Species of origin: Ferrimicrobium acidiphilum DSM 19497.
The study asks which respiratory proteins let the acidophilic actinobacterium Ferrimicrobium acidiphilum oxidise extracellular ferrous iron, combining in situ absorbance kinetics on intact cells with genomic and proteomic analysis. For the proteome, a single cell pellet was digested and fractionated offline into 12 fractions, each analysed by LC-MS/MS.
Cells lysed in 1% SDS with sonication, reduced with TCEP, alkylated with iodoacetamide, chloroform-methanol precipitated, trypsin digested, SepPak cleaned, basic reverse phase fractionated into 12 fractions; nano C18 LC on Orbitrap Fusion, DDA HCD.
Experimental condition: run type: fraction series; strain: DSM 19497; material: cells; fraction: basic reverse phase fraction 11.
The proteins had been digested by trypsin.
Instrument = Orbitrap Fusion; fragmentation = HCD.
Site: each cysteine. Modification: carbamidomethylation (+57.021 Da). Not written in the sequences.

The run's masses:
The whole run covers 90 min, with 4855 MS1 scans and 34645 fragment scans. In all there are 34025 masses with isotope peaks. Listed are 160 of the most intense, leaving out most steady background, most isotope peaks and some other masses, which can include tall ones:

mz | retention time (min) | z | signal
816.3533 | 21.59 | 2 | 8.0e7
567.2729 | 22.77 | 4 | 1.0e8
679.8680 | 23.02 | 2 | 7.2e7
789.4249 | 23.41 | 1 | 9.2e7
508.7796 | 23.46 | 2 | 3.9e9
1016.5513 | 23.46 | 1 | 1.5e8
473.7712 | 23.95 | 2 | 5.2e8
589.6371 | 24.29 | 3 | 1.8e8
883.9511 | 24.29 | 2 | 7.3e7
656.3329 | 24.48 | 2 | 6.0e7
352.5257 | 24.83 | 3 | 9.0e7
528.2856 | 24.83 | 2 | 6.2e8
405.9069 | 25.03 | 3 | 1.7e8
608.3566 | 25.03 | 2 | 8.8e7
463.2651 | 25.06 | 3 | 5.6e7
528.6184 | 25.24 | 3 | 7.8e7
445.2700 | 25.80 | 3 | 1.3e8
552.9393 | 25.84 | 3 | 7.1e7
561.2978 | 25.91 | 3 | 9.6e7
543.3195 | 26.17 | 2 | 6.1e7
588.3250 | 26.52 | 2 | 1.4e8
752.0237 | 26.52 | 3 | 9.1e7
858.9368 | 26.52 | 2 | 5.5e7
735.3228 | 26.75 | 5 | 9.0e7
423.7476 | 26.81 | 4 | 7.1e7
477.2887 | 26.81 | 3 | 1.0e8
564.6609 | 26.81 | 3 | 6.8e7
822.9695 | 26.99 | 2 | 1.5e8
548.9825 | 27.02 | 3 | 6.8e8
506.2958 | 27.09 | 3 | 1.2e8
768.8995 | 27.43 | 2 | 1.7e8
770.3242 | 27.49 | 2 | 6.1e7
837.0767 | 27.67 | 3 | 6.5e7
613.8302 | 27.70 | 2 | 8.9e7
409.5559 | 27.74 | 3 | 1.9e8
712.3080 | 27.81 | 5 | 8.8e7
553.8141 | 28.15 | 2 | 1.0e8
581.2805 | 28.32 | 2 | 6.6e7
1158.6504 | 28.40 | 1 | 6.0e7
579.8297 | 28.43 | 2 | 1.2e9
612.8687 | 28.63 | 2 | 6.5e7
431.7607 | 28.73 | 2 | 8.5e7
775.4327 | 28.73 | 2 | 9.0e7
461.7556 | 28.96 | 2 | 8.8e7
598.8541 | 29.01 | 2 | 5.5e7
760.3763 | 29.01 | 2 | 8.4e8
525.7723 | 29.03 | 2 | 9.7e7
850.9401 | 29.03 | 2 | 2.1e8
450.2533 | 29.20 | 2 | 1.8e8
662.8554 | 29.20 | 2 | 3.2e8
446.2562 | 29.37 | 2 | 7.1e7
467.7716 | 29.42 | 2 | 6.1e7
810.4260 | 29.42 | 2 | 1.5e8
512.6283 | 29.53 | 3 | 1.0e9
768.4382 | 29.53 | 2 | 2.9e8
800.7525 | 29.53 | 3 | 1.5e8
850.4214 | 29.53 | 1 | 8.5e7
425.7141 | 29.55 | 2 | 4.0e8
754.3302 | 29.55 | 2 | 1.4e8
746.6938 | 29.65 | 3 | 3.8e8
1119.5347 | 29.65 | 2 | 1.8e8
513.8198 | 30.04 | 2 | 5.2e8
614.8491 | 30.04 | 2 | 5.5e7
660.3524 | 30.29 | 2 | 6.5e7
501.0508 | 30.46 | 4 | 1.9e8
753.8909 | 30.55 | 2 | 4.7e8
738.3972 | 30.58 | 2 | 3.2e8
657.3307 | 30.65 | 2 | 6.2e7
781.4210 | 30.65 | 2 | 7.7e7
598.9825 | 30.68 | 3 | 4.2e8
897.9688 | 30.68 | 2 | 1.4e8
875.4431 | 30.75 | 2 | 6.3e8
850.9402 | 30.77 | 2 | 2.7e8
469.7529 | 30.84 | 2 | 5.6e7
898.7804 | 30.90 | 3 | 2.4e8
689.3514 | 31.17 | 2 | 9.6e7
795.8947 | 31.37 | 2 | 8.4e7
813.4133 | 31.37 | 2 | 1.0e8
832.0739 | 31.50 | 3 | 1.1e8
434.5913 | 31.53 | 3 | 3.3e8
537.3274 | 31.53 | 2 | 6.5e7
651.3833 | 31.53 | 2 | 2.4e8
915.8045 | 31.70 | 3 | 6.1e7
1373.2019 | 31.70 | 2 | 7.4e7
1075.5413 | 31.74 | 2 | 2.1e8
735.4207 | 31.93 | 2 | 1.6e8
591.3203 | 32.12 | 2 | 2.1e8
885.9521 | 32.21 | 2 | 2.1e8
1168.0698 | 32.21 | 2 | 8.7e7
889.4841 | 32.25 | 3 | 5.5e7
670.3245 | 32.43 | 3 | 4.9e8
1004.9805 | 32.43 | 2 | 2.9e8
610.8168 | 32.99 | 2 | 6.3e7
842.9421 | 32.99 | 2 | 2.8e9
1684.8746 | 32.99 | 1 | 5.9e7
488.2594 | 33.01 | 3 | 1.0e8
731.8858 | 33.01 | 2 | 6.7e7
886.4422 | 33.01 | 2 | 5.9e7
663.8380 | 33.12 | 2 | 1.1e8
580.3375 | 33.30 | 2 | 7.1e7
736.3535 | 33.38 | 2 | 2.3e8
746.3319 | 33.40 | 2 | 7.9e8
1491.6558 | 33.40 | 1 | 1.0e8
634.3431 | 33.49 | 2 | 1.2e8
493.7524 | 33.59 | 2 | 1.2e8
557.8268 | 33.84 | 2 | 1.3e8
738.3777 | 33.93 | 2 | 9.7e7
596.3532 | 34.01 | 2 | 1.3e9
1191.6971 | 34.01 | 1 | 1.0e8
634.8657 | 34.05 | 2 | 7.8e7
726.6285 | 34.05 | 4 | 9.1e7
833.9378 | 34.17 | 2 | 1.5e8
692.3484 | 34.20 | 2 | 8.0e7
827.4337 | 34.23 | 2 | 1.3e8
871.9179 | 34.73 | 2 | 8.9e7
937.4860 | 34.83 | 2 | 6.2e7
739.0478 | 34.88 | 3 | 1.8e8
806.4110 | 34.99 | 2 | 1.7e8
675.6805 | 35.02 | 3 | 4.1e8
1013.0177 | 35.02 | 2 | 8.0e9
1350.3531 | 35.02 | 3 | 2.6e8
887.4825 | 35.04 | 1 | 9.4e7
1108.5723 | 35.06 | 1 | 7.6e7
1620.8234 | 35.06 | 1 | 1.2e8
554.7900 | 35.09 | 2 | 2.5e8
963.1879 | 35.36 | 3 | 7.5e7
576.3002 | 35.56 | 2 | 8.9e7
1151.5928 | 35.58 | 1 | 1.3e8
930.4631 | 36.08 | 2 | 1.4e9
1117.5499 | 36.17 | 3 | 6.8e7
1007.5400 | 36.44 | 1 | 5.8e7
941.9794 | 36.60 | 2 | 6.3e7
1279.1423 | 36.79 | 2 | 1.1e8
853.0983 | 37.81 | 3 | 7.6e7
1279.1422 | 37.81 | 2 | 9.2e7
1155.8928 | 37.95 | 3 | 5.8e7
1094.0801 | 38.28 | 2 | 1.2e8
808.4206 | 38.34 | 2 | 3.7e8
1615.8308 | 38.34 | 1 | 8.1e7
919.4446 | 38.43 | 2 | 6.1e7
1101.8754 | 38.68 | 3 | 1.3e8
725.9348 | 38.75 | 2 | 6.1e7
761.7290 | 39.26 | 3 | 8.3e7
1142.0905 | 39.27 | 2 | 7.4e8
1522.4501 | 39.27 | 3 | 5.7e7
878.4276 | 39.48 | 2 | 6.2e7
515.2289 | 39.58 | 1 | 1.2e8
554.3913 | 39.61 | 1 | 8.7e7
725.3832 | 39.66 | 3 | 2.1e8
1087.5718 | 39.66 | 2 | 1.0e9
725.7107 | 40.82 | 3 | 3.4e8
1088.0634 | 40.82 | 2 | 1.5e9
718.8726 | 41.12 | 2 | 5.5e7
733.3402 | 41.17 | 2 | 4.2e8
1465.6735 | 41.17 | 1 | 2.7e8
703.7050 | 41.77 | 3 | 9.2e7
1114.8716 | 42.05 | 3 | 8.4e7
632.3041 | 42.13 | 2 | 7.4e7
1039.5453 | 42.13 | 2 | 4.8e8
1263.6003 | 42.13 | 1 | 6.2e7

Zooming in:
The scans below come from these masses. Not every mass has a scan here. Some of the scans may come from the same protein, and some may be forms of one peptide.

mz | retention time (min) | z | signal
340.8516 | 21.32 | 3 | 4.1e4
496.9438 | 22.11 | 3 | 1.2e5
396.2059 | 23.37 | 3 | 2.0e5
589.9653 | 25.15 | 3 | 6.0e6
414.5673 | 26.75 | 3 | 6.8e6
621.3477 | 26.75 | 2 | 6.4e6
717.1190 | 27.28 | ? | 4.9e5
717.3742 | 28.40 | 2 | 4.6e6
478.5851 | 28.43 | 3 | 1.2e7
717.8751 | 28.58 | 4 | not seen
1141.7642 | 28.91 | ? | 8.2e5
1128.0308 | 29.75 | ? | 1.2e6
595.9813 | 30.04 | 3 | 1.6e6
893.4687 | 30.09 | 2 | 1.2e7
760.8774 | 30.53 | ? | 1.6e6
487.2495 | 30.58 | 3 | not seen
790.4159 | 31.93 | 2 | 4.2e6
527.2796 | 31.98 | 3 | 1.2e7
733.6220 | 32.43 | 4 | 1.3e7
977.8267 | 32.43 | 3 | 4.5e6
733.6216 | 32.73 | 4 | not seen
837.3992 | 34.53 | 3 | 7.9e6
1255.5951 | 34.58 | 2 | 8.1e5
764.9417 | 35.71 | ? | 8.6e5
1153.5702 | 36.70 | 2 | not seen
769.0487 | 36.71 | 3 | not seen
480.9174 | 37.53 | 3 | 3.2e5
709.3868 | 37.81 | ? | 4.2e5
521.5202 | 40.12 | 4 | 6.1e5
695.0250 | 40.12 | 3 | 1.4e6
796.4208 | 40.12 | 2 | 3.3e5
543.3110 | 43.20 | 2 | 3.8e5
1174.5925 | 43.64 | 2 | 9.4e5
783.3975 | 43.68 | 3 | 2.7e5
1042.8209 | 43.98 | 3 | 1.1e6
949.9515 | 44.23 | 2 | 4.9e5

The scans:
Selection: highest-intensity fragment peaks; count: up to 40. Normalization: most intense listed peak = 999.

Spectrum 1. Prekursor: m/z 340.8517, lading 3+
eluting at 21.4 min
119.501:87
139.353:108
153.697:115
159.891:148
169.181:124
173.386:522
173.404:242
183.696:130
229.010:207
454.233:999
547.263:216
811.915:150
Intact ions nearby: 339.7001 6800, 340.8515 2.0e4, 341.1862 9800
Peak assignments:
454.233 y8++
547.263 y5
Possible identities:
* LGFRPGMSR (90%)

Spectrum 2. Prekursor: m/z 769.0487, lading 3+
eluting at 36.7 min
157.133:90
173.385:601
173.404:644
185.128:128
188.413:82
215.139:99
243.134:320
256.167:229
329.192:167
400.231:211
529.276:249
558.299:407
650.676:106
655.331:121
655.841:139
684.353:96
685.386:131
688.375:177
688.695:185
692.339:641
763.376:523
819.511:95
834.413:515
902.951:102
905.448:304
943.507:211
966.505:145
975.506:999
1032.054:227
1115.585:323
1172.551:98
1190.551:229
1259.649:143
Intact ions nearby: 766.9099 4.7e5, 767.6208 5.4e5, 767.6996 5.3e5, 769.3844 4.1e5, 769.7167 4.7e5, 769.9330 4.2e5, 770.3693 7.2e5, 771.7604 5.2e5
Peak assignments:
692.339 y6
763.376 y7
834.413 y8
558.299 y11++
1115.585 y11
905.448 y9
529.276 y5
1190.551 b13
256.167 b3
400.231 y4
329.192 y3
1259.649 y13
185.128 b2
1172.551 b13-H2O
157.133 a2
Possible identities:
* AIAVGADAVM[+15.9949]MGSPLAAAYEAPGR (50%)
* AIAVGADAVMM[+15.9949]GSPLAAAYEAPGR (40%)

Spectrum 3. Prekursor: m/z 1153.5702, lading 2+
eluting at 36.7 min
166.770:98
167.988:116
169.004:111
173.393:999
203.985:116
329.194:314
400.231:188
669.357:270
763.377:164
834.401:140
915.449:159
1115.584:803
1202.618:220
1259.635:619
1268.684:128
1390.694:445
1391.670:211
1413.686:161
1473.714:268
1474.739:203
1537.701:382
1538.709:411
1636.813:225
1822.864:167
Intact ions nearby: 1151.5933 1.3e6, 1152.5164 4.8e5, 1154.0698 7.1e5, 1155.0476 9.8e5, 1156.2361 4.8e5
Peak assignments:
1115.584 y11
1259.635 y13
1390.694 y14
1538.709 y15 13C
1537.701 y15
329.194 y3
669.357 b8
1473.714 y15-CH4SO
1636.813 y16
1202.618 y12
400.231 y4
1822.864 y18
763.377 y7
915.449 b10
834.401 y8
Possible identities:
* AIAVGADAVM[+15.9949]MGSPLAAAYEAPGR at M+1 (85%)

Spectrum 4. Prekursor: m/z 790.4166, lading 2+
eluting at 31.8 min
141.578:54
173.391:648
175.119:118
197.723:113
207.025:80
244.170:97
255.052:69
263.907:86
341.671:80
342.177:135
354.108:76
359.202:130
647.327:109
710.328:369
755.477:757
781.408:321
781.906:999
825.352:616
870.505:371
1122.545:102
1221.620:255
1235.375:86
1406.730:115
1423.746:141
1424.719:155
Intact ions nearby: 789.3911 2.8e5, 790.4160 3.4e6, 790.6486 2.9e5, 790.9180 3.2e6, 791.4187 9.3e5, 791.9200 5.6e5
Peak assignments:
781.906 precursor-NH3++
755.477 y7
825.352 b7
870.505 y8
710.328 b6
781.408 precursor-H2O++
1221.620 b11
1423.746 y13
342.177 y3-NH3
359.202 y3
175.119 y1
1122.545 b10
Possible identities:
* RAYGFDDIAIVPSR (90%)

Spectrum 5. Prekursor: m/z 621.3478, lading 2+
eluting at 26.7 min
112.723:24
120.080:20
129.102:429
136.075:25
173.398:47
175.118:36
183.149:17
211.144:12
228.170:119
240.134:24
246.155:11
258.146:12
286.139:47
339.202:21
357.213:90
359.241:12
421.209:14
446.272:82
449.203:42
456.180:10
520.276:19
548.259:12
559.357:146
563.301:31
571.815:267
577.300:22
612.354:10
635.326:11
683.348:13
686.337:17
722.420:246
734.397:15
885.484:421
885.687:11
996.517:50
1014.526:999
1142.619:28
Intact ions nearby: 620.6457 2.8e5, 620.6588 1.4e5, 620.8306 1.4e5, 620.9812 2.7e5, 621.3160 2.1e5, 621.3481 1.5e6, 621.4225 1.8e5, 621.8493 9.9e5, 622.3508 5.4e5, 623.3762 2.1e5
Peak assignments:
1014.526 y8
885.484 y7
571.815 y9++
722.420 y6
559.357 y5
228.170 b2
357.213 b3
446.272 y4
996.517 y8-H2O
175.118 y1
563.301 y9-NH3++
1142.619 y9
136.075 imm. Y
240.134 internal KE-H2O
339.202 b3-H2O
520.276 b4
421.209 internal KEY
211.144 b2-NH3
359.241 y3
258.146 internal KE
246.155 y2
456.180 internal EYY
Possible identities:
* VKEYYLSLAR (99%)

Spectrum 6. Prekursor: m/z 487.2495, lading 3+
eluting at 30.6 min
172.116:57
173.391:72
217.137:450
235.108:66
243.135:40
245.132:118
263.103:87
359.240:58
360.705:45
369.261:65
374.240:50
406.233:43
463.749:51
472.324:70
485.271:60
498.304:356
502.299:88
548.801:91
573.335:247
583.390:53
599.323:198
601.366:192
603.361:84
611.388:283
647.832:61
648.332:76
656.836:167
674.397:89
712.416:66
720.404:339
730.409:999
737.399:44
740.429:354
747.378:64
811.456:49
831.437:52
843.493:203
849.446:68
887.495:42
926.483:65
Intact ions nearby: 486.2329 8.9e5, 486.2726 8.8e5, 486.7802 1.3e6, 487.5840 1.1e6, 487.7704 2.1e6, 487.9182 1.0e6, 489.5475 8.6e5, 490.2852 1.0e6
Peak assignments:
599.323 y11++
656.836 y12++
548.801 y10++
674.397 y6
263.103 b2
603.361 y5
648.332 y12-H2O++ 13C
235.108 a2
926.483 y8
647.832 y12-H2O++
463.749 y8++
811.456 y7
406.233 y7++
Possible identities:
* FDTAVDHAFAPLR (99%)

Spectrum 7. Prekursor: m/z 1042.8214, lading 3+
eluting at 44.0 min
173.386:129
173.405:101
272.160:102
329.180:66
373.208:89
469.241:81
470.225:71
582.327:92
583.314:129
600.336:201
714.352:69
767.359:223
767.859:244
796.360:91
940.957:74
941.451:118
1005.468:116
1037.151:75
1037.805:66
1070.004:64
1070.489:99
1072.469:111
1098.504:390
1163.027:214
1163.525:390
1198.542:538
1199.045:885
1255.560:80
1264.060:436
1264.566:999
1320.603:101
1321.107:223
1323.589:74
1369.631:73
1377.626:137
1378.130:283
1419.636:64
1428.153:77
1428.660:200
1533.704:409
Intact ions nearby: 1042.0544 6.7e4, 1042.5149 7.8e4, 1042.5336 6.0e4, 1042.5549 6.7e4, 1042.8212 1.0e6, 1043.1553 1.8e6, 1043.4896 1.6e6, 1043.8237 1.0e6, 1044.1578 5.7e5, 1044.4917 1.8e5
Peak assignments:
1264.566 y22++ 13C
1199.045 y21++ 13C
1198.542 y21++
1264.060 y22++
1533.704 y13
1098.504 y19++
1163.525 y20++ 13C
1378.130 y24++ 13C
767.859 y13++ 13C
1321.107 y23++ 13C
767.359 y13++
1163.027 y20++
600.336 b6
1428.660 y25++ 13C
1377.626 y24++
583.314 b6-NH3
941.451 y16++ 13C
1005.468 y17++
1072.469 y9
272.160 b3
1320.603 y23++
582.327 b6-H2O
796.360 y7
373.208 b4
469.241 b5-H2O
1255.560 y22-NH3++
1428.153 y25++
1037.151 precursor-NH3+++
940.957 y16++
470.225 b5-NH3
714.352 b7-NH3
329.180 internal LTN
1419.636 y12-NH3
1070.004 y18++
Possible identities:
* SALTNLMAEGEEFSLPINHFEGNYTADR (99%)

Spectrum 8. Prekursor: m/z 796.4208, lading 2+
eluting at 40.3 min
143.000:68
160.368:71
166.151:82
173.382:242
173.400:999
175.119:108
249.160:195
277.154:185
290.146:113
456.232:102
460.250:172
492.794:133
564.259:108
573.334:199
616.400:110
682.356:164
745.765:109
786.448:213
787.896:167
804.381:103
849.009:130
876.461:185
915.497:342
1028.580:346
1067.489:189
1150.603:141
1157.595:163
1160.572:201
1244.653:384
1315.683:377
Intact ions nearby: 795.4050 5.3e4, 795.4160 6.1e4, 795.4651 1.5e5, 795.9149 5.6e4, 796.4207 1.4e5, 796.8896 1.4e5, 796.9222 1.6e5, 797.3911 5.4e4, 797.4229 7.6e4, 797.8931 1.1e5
Peak assignments:
1244.653 y11
1315.683 y12
1028.580 y9
915.497 y8
786.448 y7
573.334 y5
249.160 a2
277.154 b2
460.250 y4
787.896 precursor-NH3++
1157.595 y10
290.146 y2
175.119 y1
564.259 b5
Possible identities:
* LYASEIENVLGIDR (99%)

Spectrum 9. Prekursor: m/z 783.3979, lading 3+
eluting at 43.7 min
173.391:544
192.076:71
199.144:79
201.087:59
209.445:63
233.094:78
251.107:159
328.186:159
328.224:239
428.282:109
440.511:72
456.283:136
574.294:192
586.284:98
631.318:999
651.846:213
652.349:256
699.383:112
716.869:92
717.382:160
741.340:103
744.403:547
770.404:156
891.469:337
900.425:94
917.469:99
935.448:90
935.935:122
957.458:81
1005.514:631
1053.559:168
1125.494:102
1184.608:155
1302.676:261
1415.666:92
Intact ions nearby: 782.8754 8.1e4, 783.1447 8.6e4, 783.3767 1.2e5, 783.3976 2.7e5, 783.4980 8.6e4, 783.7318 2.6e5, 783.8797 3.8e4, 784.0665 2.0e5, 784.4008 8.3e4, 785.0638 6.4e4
Peak assignments:
631.318 y6
1005.514 y9
744.403 y7
891.469 y8
1302.676 y12
652.349 y18+++
651.846 y12++
574.294 y5
717.382 b6
770.404 b7-H2O
917.469 b8
586.284 b5-H2O
201.087 internal AE
Possible identities:
* ETYPLLAEEPSINFLGNVEGR (90%)

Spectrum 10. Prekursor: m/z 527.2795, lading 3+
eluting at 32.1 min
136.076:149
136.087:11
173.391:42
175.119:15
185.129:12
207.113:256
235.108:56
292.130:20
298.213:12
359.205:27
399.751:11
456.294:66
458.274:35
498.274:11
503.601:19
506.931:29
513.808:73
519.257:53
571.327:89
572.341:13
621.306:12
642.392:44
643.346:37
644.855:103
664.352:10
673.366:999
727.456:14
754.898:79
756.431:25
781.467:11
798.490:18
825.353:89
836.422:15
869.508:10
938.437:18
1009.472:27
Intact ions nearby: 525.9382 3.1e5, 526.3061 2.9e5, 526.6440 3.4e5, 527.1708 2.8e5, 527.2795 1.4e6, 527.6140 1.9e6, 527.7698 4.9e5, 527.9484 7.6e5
Peak assignments:
673.366 y12++
207.113 a2
136.076 imm. Y
644.855 y11++
754.898 y13++
513.808 y9++
456.294 y8++
235.108 b2
292.130 b3
503.601 y13+++
798.490 y7
175.119 y1
727.456 y6
298.213 internal IAI
185.129 internal IA
399.751 y7++
498.274 y4-NH3
781.467 y7-NH3
Possible identities:
* AYGFDDIAIVPSRR (99%)

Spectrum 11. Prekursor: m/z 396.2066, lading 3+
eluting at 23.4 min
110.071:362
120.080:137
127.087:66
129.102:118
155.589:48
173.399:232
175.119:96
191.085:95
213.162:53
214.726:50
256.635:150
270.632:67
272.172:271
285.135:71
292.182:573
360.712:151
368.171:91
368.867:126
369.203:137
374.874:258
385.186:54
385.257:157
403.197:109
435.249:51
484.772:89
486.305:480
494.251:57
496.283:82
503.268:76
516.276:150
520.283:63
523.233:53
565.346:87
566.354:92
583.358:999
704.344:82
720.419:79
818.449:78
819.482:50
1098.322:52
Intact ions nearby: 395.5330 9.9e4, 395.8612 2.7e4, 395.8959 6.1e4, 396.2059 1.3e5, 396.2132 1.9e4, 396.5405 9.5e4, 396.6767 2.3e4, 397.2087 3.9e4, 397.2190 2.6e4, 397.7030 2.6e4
Peak assignments:
583.358 y5
292.182 y5++
486.305 y4
110.071 imm. H
272.172 y2
374.874 precursor-CH4SO+++
385.257 y3
360.712 y6++
120.080 imm. F
403.197 b4-CH4SO
175.119 y1
191.085 a2
484.772 y8++
565.346 y5-H2O
720.419 y6
285.135 internal FH
Possible identities:
* M[+15.9949]ATFHPTLPR (99%)

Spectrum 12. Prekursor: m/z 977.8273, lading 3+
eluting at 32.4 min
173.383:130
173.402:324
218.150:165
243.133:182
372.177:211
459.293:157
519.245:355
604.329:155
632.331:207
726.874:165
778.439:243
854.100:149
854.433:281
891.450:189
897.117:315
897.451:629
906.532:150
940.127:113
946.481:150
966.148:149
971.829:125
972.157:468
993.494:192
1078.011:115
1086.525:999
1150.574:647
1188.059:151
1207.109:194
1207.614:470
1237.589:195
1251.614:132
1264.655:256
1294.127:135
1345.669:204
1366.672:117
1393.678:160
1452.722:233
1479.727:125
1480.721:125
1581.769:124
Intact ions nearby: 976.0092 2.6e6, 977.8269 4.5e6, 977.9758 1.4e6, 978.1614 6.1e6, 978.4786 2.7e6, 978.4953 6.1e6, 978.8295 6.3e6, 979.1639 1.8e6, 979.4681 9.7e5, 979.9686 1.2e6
Peak assignments:
1086.525 y21++
1150.574 b10
897.451 y25+++ 13C
1207.614 y11
972.157 precursor-NH3+++
519.245 b4
897.117 y25+++
854.433 y24+++ 13C
1264.655 y12
778.439 y7
1452.722 y14
372.177 b3
632.331 b5
1207.109 y23++
993.494 y19++
891.450 y17++
243.133 b2
218.150 y2
726.874 y14++
459.293 y4
604.329 y11++
906.532 y8
946.481 b8
854.100 y24+++
1251.614 b11
1480.721 b13 13C
971.829 precursor-H2O+++
1479.727 b13
1581.769 y15
1078.011 y21-NH3++
940.127 y26+++
Possible identities:
* IEEFLKGEGFTVESTGDADKGYVLQAK (99%)

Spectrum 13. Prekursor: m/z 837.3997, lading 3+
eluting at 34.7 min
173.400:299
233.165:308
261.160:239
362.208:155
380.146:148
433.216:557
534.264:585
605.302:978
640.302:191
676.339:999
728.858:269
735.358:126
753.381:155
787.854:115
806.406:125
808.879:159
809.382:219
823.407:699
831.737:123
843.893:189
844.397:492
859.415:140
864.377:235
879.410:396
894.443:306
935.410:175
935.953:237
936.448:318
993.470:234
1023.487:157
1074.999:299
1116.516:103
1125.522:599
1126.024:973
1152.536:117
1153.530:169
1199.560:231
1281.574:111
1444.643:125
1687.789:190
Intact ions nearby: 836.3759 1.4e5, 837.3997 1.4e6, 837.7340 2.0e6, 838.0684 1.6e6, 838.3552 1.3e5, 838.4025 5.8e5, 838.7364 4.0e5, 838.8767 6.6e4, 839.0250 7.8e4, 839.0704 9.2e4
Peak assignments:
676.339 y8
605.302 y7
1126.024 y22++ 13C
823.407 y9
1125.522 y22++
534.264 y6
433.216 y5
844.397 b15++
879.410 y18++
936.448 y19++ 13C
233.165 a2
894.443 y10
1074.999 y21++
261.160 b2
935.953 y19++
993.470 y20++
809.382 b14++ 13C
640.302 b5
1687.789 b15
843.893 y17++
808.879 b14++
1023.487 y11
362.208 b3
753.381 b6
380.146 internal TYD
1444.643 y14
806.406 b7-H2O
1152.536 y12
1281.574 y13
1116.516 y22-H2O++
Possible identities:
* IFTYDIAGGKYEEEAFAATGSGGR (99%)

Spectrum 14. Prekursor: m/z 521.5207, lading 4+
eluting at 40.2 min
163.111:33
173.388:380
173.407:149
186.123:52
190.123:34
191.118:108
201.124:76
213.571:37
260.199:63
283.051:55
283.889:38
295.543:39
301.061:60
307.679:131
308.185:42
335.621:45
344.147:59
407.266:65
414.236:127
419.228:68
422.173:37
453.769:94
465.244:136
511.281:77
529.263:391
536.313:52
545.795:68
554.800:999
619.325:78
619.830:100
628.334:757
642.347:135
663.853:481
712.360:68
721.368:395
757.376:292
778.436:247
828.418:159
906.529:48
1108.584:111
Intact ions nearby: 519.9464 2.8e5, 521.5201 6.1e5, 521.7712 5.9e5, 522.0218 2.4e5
Peak assignments:
554.800 y9++
628.334 y10++
663.853 y11++
721.368 y12++
529.263 b5
757.376 b7
778.436 y6
828.418 b8
642.347 b6
414.236 b4
1108.584 y9
619.830 y10-NH3++
453.769 y7++
619.325 y10-H2O++
511.281 y8++
419.228 y10+++
712.360 y12-H2O++
545.795 y9-H2O++
407.266 y3
260.199 y2
344.147 internal Q[+0.9840]VD
186.123 b2
536.313 y4
906.529 y7
Possible identities:
* GKQ[+0.9840]VDLDAFSN[+0.9840]KIEEFLK (95%)

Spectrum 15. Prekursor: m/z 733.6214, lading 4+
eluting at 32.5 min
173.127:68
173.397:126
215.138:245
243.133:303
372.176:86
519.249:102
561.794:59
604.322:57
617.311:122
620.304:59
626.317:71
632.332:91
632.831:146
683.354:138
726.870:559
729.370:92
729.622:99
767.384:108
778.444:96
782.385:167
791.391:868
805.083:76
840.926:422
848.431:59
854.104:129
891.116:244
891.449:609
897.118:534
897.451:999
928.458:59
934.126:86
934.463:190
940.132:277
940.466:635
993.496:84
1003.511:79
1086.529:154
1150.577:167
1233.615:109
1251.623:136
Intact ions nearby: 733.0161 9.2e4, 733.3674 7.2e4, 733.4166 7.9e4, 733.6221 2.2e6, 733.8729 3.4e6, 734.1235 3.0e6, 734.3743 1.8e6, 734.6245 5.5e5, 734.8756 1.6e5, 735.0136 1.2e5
Same neutral mass as scan 12, in a different charge state and at about the same time. Recurring here: scan 12's y11++, y14++, y17++, y19++, y21++, y24+++, y25+++ and y26+++.
Peak assignments:
897.451 y25+++ 13C
791.391 y15++
940.466 y26+++ 13C
891.449 y17++
726.870 y14++
897.118 y25+++
840.926 y16++
243.133 b2
940.132 y26+++
215.138 a2
1150.577 b10
782.385 y15-H2O++
1086.529 y21++
632.831 y12++
683.354 y13++
1251.623 b11
854.104 y24+++
617.311 b11-H2O++
1233.615 b11-H2O
767.384 y22+++
519.249 b4
729.622 precursor-NH3++++ 13C
778.444 y7
729.370 precursor-NH3++++
632.332 b5
372.176 b3
993.496 y19++
1003.511 b9
805.083 y23+++
626.317 b11++
604.322 y11++
Possible identities:
* IEEFLKGEGFTVESTGDADKGYVLQAK (99%)

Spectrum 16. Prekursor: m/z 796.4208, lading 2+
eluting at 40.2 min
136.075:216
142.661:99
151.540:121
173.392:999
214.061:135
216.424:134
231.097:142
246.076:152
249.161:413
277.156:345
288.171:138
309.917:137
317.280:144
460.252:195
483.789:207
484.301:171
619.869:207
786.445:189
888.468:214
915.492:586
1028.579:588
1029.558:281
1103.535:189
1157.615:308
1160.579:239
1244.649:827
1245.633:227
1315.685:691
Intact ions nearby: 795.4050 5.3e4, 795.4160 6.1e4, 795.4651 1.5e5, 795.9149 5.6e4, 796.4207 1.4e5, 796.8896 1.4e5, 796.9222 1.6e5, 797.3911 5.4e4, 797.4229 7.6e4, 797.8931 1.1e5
Same precursor as scan 8 and at about the same time. Shared peaks include that scan's b2, y4, y7, y8, y9, y10, y11 and y12.
Peak assignments:
1244.649 y11
1315.685 y12
1028.579 y9
915.492 y8
249.161 a2
277.156 b2
1157.615 y10
136.075 imm. Y
460.252 y4
786.445 y7
Possible identities:
* LYASEIENVLGIDR (99%)

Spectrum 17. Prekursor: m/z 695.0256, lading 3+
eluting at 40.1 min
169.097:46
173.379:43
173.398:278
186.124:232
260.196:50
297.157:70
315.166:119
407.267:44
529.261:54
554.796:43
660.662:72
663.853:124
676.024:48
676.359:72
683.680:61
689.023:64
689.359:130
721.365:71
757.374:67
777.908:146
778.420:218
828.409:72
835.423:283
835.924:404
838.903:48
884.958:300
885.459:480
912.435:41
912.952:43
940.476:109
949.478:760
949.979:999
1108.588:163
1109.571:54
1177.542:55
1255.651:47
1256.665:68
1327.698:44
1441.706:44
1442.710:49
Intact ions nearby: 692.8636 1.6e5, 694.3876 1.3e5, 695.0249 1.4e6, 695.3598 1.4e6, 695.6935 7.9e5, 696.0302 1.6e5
Same neutral mass as scan 14, in a different charge state and at about the same time. Shared peaks include that scan's b8, y2, y3, y6, y9, y9++, y11++ and y12++.
Peak assignments:
949.979 y16++ 13C
949.478 y16++
885.459 y15++ 13C
835.924 y14++ 13C
884.958 y15++
835.423 y14++
186.124 b2
778.420 y6
1108.588 y9
777.908 y13++
689.359 precursor-NH3+++
663.853 y11++
315.166 b3
940.476 y16-H2O++
828.409 b8
721.365 y12++
297.157 b3-H2O
1256.665 y10 13C
757.374 b7
689.023 precursor-H2O+++
1177.542 b11
529.261 b5
260.196 y2
1442.710 y12 13C
838.903 b15++
1255.651 y10
169.097 b2-NH3
407.267 y3
1441.706 y12
554.796 y9++
912.435 b16++
Possible identities:
* GKQ[+0.9840]VDLDAFSN[+0.9840]KIEEFLK (99%)

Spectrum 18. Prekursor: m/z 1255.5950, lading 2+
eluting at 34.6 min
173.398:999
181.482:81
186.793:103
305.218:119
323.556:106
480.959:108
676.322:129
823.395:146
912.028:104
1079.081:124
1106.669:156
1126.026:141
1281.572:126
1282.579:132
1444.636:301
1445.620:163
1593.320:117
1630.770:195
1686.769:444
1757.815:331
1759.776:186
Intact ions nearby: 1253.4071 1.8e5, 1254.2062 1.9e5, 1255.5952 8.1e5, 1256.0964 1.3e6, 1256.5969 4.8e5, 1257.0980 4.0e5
The same neutral mass as scan 13, at another charge and at about the same time. Shared peaks include that scan's y9, y13 and y14.
Peak assignments:
1686.769 y17
1757.815 y18
1444.636 y14
823.395 y9
1282.579 y13 13C
1281.572 y13
Possible identities:
* IFTYDIAGGKYEEEAFAATGSGGR (60%)

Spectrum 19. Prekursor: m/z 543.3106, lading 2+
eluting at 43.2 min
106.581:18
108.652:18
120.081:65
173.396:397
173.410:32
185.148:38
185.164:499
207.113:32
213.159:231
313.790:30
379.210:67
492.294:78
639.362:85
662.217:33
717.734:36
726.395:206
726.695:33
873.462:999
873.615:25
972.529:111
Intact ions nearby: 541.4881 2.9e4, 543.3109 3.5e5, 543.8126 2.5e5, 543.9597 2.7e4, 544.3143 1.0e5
Peak assignments:
873.462 y7
185.164 a2
213.159 b2
726.395 y6
972.529 y8
639.362 y5
492.294 y4
379.210 y3
120.081 imm. F
Possible identities:
* IVFSFLGFR (99%)

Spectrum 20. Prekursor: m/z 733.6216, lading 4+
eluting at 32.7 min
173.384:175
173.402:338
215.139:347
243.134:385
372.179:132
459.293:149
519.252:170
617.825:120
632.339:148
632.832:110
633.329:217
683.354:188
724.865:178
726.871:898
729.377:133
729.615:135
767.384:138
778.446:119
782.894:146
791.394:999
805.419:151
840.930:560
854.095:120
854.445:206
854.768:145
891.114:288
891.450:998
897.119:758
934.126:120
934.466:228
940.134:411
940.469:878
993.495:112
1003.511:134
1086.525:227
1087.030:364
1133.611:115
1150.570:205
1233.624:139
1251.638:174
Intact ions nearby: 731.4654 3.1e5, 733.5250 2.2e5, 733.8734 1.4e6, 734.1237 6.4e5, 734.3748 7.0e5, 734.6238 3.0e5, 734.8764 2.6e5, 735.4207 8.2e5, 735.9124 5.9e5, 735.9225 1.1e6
Same precursor as scan 15 and at about the same time. The peaks in common include that scan's y16++, y17++, y19++, y21++, y22+++, y24+++, y25+++ and y26+++.
Peak assignments:
791.394 y15++
891.450 y17++
726.871 y14++
940.469 y26+++ 13C
897.119 y25+++
840.930 y16++
940.134 y26+++
243.134 b2
1087.030 y21++ 13C
215.139 a2
1086.525 y21++
1150.570 b10
683.354 y13++
1251.638 b11
519.252 b4
459.293 y4
1233.624 b11-H2O
767.384 y22+++
1003.511 b9
372.179 b3
854.095 y24+++
778.446 y7
993.495 y19++
632.832 y12++
Possible identities:
* IEEFLKGEGFTVESTGDADKGYVLQAK (99%)

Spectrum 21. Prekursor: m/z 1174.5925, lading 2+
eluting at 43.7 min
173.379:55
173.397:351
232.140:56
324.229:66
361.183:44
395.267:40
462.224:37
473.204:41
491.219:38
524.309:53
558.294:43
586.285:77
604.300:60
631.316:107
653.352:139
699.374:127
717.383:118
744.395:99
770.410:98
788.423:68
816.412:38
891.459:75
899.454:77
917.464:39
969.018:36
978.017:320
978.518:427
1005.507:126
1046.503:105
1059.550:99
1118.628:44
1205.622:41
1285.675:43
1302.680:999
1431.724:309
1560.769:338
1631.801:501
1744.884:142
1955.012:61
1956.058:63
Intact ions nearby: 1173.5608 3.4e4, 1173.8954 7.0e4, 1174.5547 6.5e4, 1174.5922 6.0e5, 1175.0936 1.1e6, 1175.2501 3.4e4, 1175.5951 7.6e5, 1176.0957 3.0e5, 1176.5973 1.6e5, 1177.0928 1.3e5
The same neutral mass as scan 9, at another charge and at about the same time. The peaks in common include that scan's b6, b8, y6, y7, y8, y9 and y12.
Peak assignments:
1302.680 y12
1631.801 y15
978.518 y18++ 13C
1560.769 y14
978.017 y18++
1431.724 y13
1744.884 y16
653.352 internal PLLAEE
699.374 b6-H2O
1005.507 y9
717.383 b6
631.316 y6
1046.503 b9
744.395 y7
1059.550 y19++
770.410 b7-H2O
586.285 b5-H2O
899.454 b8-H2O
891.459 y8
788.423 b7
324.229 internal PLL
1955.012 y18
604.300 b5
232.140 y2
524.309 internal PLLAE
361.183 y3
1205.622 y11
473.204 b4-H2O
395.267 internal PLLA
917.464 b8
816.412 y15++
491.219 b4
969.018 y18-H2O++
Possible identities:
* ETYPLLAEEPSINFLGNVEGR (99%)

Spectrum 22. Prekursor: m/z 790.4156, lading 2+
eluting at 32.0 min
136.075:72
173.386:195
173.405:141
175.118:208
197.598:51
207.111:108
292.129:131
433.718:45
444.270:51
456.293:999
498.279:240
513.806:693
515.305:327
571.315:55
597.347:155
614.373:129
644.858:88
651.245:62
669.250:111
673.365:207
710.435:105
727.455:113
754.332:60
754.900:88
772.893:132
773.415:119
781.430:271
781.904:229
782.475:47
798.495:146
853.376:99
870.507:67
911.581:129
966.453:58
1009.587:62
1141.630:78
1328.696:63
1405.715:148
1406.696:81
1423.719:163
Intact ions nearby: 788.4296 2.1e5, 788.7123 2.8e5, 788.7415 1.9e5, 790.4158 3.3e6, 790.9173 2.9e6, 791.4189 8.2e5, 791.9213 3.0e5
The same neutral mass as scan 10, in a different charge state and at about the same time. The peaks in common include that scan's y1, y6, y7, y8++, y9++, y11++, y12++ and y13++.
Peak assignments:
456.293 y8++
513.806 y9++
515.305 y4
498.279 y4-NH3
781.904 precursor-NH3++
175.118 y1
673.365 y12++
597.347 y5-NH3
1405.715 b13
798.495 y7
292.129 b3
911.581 y8
614.373 y5
727.455 y6
669.250 b6
207.111 a2
710.435 y6-NH3
853.376 b8
754.900 y13++
644.858 y11++
1141.630 y10
136.075 imm. Y
1328.696 y12-NH3
1009.587 y9-NH3
651.245 b6-H2O
966.453 b9
571.315 y10++
Possible identities:
* AYGFDDIAIVPSRR (99%)

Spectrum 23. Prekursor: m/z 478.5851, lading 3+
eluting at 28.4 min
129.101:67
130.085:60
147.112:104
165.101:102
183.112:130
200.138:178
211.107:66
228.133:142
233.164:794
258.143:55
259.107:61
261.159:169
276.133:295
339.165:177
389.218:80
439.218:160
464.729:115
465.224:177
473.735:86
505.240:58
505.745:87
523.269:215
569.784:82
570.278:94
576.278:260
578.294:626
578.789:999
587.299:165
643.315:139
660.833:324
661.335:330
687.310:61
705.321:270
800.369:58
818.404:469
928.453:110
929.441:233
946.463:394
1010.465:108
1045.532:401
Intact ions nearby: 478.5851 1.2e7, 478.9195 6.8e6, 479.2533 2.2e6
Peak assignments:
578.789 y9-NH3++
233.164 a2
578.294 y9-H2O++
818.404 y6
1045.532 y8
946.463 y7
661.335 y10++ 13C
660.833 y10++
276.133 internal FQ
705.321 y5
576.278 y4
929.441 y7-NH3
523.269 y8++
200.138 internal QV-CO
465.224 y7-NH3++
261.159 b2
587.299 y9++
439.218 y3
228.133 internal QV
464.729 y7-H2O++
928.453 y7-H2O
147.112 y1
473.735 y7++
389.218 b3
129.101 y1-H2O
211.107 y3-H2O++
687.310 y5-H2O
130.085 y1-NH3
258.143 y2-H2O
Possible identities:
* LFQVQLEHYEK (99%)

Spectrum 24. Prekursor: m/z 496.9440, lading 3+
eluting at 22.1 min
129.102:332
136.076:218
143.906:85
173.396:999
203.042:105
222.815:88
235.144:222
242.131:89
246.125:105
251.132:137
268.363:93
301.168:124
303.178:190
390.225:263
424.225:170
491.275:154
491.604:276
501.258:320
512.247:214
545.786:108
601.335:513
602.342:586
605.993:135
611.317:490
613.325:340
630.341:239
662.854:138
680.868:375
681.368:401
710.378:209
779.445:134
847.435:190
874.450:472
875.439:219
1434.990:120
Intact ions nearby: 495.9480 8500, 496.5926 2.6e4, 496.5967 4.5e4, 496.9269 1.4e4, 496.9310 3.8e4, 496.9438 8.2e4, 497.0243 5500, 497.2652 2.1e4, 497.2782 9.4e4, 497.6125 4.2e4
Peak assignments:
611.317 y5
681.368 y12++ 13C
680.868 y12++
390.225 b7++
630.341 y11++
136.076 imm. Y
512.247 y4
710.378 y6
847.435 y7
424.225 y7++
491.275 precursor-NH3+++
779.445 b7
Possible identities:
* KTAVIEHVVSSYR (99%)

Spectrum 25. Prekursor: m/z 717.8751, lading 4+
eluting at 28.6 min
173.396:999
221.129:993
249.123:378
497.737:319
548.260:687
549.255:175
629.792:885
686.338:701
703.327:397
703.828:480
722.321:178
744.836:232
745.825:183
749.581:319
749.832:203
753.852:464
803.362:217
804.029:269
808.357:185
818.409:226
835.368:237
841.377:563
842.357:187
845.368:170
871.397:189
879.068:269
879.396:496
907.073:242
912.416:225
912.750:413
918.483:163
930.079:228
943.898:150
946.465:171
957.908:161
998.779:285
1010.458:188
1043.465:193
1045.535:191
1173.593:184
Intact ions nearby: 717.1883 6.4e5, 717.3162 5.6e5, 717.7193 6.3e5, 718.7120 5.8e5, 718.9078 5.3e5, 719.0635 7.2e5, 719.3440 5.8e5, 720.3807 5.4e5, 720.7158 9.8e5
Peak assignments: nothing assigned
Possible identities: unidentified

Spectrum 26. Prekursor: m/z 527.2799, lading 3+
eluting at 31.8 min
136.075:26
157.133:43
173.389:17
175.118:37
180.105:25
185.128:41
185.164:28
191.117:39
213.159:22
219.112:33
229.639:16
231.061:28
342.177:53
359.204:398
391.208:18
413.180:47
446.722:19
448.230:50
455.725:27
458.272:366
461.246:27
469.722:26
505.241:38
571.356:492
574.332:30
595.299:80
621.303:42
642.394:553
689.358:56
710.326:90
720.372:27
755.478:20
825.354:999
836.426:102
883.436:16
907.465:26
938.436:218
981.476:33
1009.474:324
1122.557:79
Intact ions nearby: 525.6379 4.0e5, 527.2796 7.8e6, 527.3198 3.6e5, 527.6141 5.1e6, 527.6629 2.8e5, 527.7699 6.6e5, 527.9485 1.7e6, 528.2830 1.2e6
The same neutral mass as scan 4, at another charge and at about the same time. Recurring here: scan 4's b6, b7, b10, y1, y3 and y7.
Peak assignments:
825.354 b7
642.394 y6
571.356 y5
359.204 y3
458.272 y4
1009.474 b9
938.436 b8
710.326 b6
595.299 b5
1122.557 b10
342.177 y3-NH3
448.230 b4
413.180 b7++
157.133 internal IA-CO
185.128 internal IA
505.241 b9++
175.118 y1
981.476 a9
185.164 internal IV-CO
231.061 internal DD
469.722 b8++
136.075 imm. Y
180.105 y3++
213.159 internal IV
755.478 y7
391.208 b3
229.639 y4++
Possible identities:
* RAYGFDDIAIVPSR (99%)

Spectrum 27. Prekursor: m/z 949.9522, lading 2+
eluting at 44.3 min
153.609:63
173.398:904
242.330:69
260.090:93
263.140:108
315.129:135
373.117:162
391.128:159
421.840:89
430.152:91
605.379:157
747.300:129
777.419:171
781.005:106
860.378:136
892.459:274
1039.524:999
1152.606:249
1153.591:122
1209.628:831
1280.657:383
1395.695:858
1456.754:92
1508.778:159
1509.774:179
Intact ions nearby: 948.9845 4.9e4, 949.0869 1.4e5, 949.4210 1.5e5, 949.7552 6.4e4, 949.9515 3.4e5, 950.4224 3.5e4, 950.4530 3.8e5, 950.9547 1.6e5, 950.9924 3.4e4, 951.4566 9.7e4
Peak assignments:
1039.524 y9
1395.695 y13
1209.628 y11
1280.657 y12
892.459 y8
1152.606 y10
1509.774 y14 13C
373.117 b4-H2O
1508.778 y14
391.128 b4
605.379 y5
860.378 b9
747.300 b8
260.090 b3
Possible identities:
* GDSMIDAGIFDGDFAIVR (99%)

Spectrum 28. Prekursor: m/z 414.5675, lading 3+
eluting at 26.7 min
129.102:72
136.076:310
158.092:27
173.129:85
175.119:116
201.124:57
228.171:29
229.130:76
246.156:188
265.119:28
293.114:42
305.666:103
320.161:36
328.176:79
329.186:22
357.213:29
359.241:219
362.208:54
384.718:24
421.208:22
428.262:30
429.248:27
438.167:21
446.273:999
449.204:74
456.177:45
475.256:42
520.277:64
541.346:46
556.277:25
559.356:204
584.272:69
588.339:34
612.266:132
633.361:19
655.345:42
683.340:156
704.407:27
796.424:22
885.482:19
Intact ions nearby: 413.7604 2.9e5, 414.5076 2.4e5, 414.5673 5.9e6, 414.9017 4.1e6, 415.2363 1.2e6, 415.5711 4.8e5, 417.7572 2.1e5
The same neutral mass as scan 5, in a different charge state and at about the same time. Recurring here: that scan's b3, b4, y1, y2, y3, y4, y5 and y7.
Peak assignments:
446.273 y4
136.076 imm. Y
359.241 y3
559.356 y5
246.156 y2
683.340 b5
175.119 y1
173.129 internal LS-CO
229.130 y2-NH3
584.272 internal KEYY
520.277 b4
201.124 internal LS
541.346 y5-H2O
456.177 internal EYY
293.114 internal EY
655.345 a5
428.262 y4-H2O
228.171 b2
357.213 b3
265.119 internal EY-CO
704.407 y6-H2O
429.248 y4-NH3
158.092 y1-NH3
796.424 b6
421.208 internal KEY
438.167 internal EYY-H2O
885.482 y7
Possible identities:
* VKEYYLSLAR (99%)

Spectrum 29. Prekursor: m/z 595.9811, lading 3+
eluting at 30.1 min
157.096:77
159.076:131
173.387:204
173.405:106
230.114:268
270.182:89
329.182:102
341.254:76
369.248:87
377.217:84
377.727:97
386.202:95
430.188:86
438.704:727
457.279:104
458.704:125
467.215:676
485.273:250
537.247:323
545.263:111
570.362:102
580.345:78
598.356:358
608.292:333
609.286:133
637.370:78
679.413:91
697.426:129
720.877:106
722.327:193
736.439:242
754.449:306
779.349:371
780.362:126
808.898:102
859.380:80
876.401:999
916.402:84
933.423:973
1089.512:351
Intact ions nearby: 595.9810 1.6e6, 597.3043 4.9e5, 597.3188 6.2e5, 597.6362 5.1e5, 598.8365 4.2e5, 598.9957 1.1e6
Peak assignments:
876.401 y8
933.423 y9
438.704 y8++
467.215 y9++
779.349 y7
598.356 b7
1089.512 y11
537.247 y4
754.449 b9
230.114 b3
485.273 b6
736.439 b9-H2O
722.327 y6
159.076 b2
697.426 b8
458.704 y9-NH3++
545.263 y11++
457.279 a6
329.182 b4
570.362 a7
386.202 b5
679.413 b8-H2O
270.182 internal GVL
369.248 internal VGVL
430.188 y8-NH3++
377.217 y3
916.402 y9-NH3
859.380 y8-NH3
580.345 b7-H2O
157.096 internal VG
Possible identities:
* TGAVGVLVGVGPGNACTTR (99%)

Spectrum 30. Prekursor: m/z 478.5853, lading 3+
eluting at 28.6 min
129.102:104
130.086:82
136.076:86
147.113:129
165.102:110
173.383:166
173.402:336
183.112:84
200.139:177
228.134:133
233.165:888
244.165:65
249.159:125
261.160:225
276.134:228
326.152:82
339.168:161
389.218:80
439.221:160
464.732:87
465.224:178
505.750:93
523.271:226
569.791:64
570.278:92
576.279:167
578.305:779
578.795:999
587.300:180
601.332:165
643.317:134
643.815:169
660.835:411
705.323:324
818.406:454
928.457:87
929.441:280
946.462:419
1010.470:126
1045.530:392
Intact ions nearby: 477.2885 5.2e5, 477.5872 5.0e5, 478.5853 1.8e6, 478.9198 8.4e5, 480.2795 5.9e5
Same precursor as scan 23 and at about the same time. The peaks in common include that scan's y4, y5, y6, y7, y8, y8++, y9++ and y10++.
Peak assignments:
233.165 a2
818.406 y6
946.462 y7
660.835 y10++
1045.530 y8
705.323 y5
929.441 y7-NH3
276.134 internal FQ
523.271 y8++
261.160 b2
587.300 y9++
465.224 y7-NH3++
200.139 internal QV-CO
576.279 y4
439.221 y3
228.134 internal QV
147.113 y1
129.102 y1-H2O
928.457 y7-H2O
464.732 y7-H2O++
136.076 imm. Y
130.086 y1-NH3
389.218 b3
Possible identities:
* LFQVQLEHYEK (99%)

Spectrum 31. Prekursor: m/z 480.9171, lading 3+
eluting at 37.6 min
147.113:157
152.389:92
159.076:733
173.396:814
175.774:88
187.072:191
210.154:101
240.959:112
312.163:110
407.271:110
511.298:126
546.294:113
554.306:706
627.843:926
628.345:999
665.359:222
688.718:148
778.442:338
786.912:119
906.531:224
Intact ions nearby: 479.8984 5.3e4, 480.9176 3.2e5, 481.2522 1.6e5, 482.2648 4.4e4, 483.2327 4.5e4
Compared with scan 14, the neutral mass is about 642.32 Da lighter. Recurring here: that scan's y3, y6 and y7.
Peak assignments:
628.345 y10++ 13C
627.843 y10++
159.076 a2
554.306 y9++
778.442 y6
906.531 y7
665.359 y5
187.072 b2
147.113 y1
407.271 y3
Possible identities:
* DAFSNKIEEFLK (99%)

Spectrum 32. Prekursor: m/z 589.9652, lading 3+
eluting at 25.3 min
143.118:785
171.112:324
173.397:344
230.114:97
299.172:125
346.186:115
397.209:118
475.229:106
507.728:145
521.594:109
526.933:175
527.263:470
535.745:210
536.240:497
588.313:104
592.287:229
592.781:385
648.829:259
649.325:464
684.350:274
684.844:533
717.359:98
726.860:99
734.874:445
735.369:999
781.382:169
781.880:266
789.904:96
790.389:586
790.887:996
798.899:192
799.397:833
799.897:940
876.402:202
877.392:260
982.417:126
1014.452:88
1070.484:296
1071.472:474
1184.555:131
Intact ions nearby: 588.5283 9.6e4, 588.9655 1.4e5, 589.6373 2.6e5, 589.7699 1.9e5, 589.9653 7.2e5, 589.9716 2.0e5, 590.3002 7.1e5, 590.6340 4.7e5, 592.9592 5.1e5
Peak assignments: nothing assigned
Possible identities: unidentified

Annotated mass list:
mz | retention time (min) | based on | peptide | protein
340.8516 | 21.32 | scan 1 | LGFRPGMSR | prcB
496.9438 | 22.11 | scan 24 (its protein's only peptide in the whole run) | KTAVIEHVVSSYR | cobT (rests on one peptide)
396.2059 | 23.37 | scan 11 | M[+15.9949]ATFHPTLPR | Putative oxidoreductase (A0A0D8FWX2)
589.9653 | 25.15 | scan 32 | not assigned | -
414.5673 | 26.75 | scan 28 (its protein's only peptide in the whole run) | VKEYYLSLAR | HTH tetR-type domain-containing protein (A0A0D8FYN1) (rests on one peptide)
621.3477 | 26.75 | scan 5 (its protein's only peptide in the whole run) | VKEYYLSLAR | HTH tetR-type domain-containing protein (A0A0D8FYN1) (rests on one peptide)
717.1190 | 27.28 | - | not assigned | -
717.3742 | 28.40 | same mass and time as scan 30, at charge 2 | LFQVQLEHYEK | prcB
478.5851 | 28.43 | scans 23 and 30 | LFQVQLEHYEK | prcB
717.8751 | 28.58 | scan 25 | not assigned | -
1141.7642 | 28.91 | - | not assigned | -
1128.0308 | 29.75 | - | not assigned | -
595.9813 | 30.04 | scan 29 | TGAVGVLVGVGPGNACTTR | Putative oxidoreductase (A0A0D8FWX2)
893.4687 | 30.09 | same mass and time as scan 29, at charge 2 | TGAVGVLVGVGPGNACTTR | Putative oxidoreductase (A0A0D8FWX2)
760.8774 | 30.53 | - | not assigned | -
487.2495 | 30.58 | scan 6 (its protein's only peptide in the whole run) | FDTAVDHAFAPLR | ybjG1 (rests on one peptide)
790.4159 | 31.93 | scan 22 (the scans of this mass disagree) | AYGFDDIAIVPSRR | Putative oxidoreductase (A0A0D8FWX2)
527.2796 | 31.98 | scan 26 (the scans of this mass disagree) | RAYGFDDIAIVPSR | Putative oxidoreductase (A0A0D8FWX2)
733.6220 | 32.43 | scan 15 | IEEFLKGEGFTVESTGDADKGYVLQAK | Uncharacterized protein (A0A0D8FTL5)
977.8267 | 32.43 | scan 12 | IEEFLKGEGFTVESTGDADKGYVLQAK | Uncharacterized protein (A0A0D8FTL5)
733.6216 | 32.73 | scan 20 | IEEFLKGEGFTVESTGDADKGYVLQAK | Uncharacterized protein (A0A0D8FTL5)
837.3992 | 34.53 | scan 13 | IFTYDIAGGKYEEEAFAATGSGGR | prcB
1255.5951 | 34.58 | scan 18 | IFTYDIAGGKYEEEAFAATGSGGR (uncertain) | prcB, if the peptide is right
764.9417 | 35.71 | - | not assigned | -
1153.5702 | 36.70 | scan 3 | AIAVGADAVM[+15.9949]MGSPLAAAYEAPGR at M+1 | Putative oxidoreductase (A0A0D8FWX2)
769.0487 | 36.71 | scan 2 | AIAVGADAVM[+15.9949]MGSPLAAAYEAPGR (site uncertain) | Putative oxidoreductase (A0A0D8FWX2)
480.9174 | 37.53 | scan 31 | DAFSNKIEEFLK | Uncharacterized protein (A0A0D8FTL5)
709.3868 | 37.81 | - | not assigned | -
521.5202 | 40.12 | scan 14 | GKQ[+0.9840]VDLDAFSN[+0.9840]KIEEFLK | Uncharacterized protein (A0A0D8FTL5)
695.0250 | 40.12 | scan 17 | GKQ[+0.9840]VDLDAFSN[+0.9840]KIEEFLK | Uncharacterized protein (A0A0D8FTL5)
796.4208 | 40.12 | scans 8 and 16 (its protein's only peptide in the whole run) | LYASEIENVLGIDR | lepA (rests on one peptide)
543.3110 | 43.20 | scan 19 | IVFSFLGFR | yveA2
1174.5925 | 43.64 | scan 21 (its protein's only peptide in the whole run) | ETYPLLAEEPSINFLGNVEGR | plsX (rests on one peptide)
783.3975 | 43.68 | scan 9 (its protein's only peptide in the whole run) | ETYPLLAEEPSINFLGNVEGR | plsX (rests on one peptide)
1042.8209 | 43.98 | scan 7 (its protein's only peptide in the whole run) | SALTNLMAEGEEFSLPINHFEGNYTADR | purQ (rests on one peptide)
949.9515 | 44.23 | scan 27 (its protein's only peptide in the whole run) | GDSMIDAGIFDGDFAIVR | lexA (rests on one peptide)

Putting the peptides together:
- Scans 1, 13, 23 and 30: 3 peptides of Proteasome subunit beta (prcB, A0A0D8FX72). These scans cover residues 104-114, 162-185 and 193-201 of its 269 residues. Scan 18 may belong here too.
- Scans 2, 3, 4, 10, 11, 22, 26 and 29: 5 peptides of Putative oxidoreductase (FEAC_05060, A0A0D8FWX2). These scans cover residues 14-28, 207-225, 273-296 and 302-311 of its 387 residues.
- Scans 12, 14, 15, 17, 20 and 31: 3 peptides of Uncharacterized protein (FEAC_18280, A0A0D8FTL5). These scans cover residues 11-49 of its 128 residues.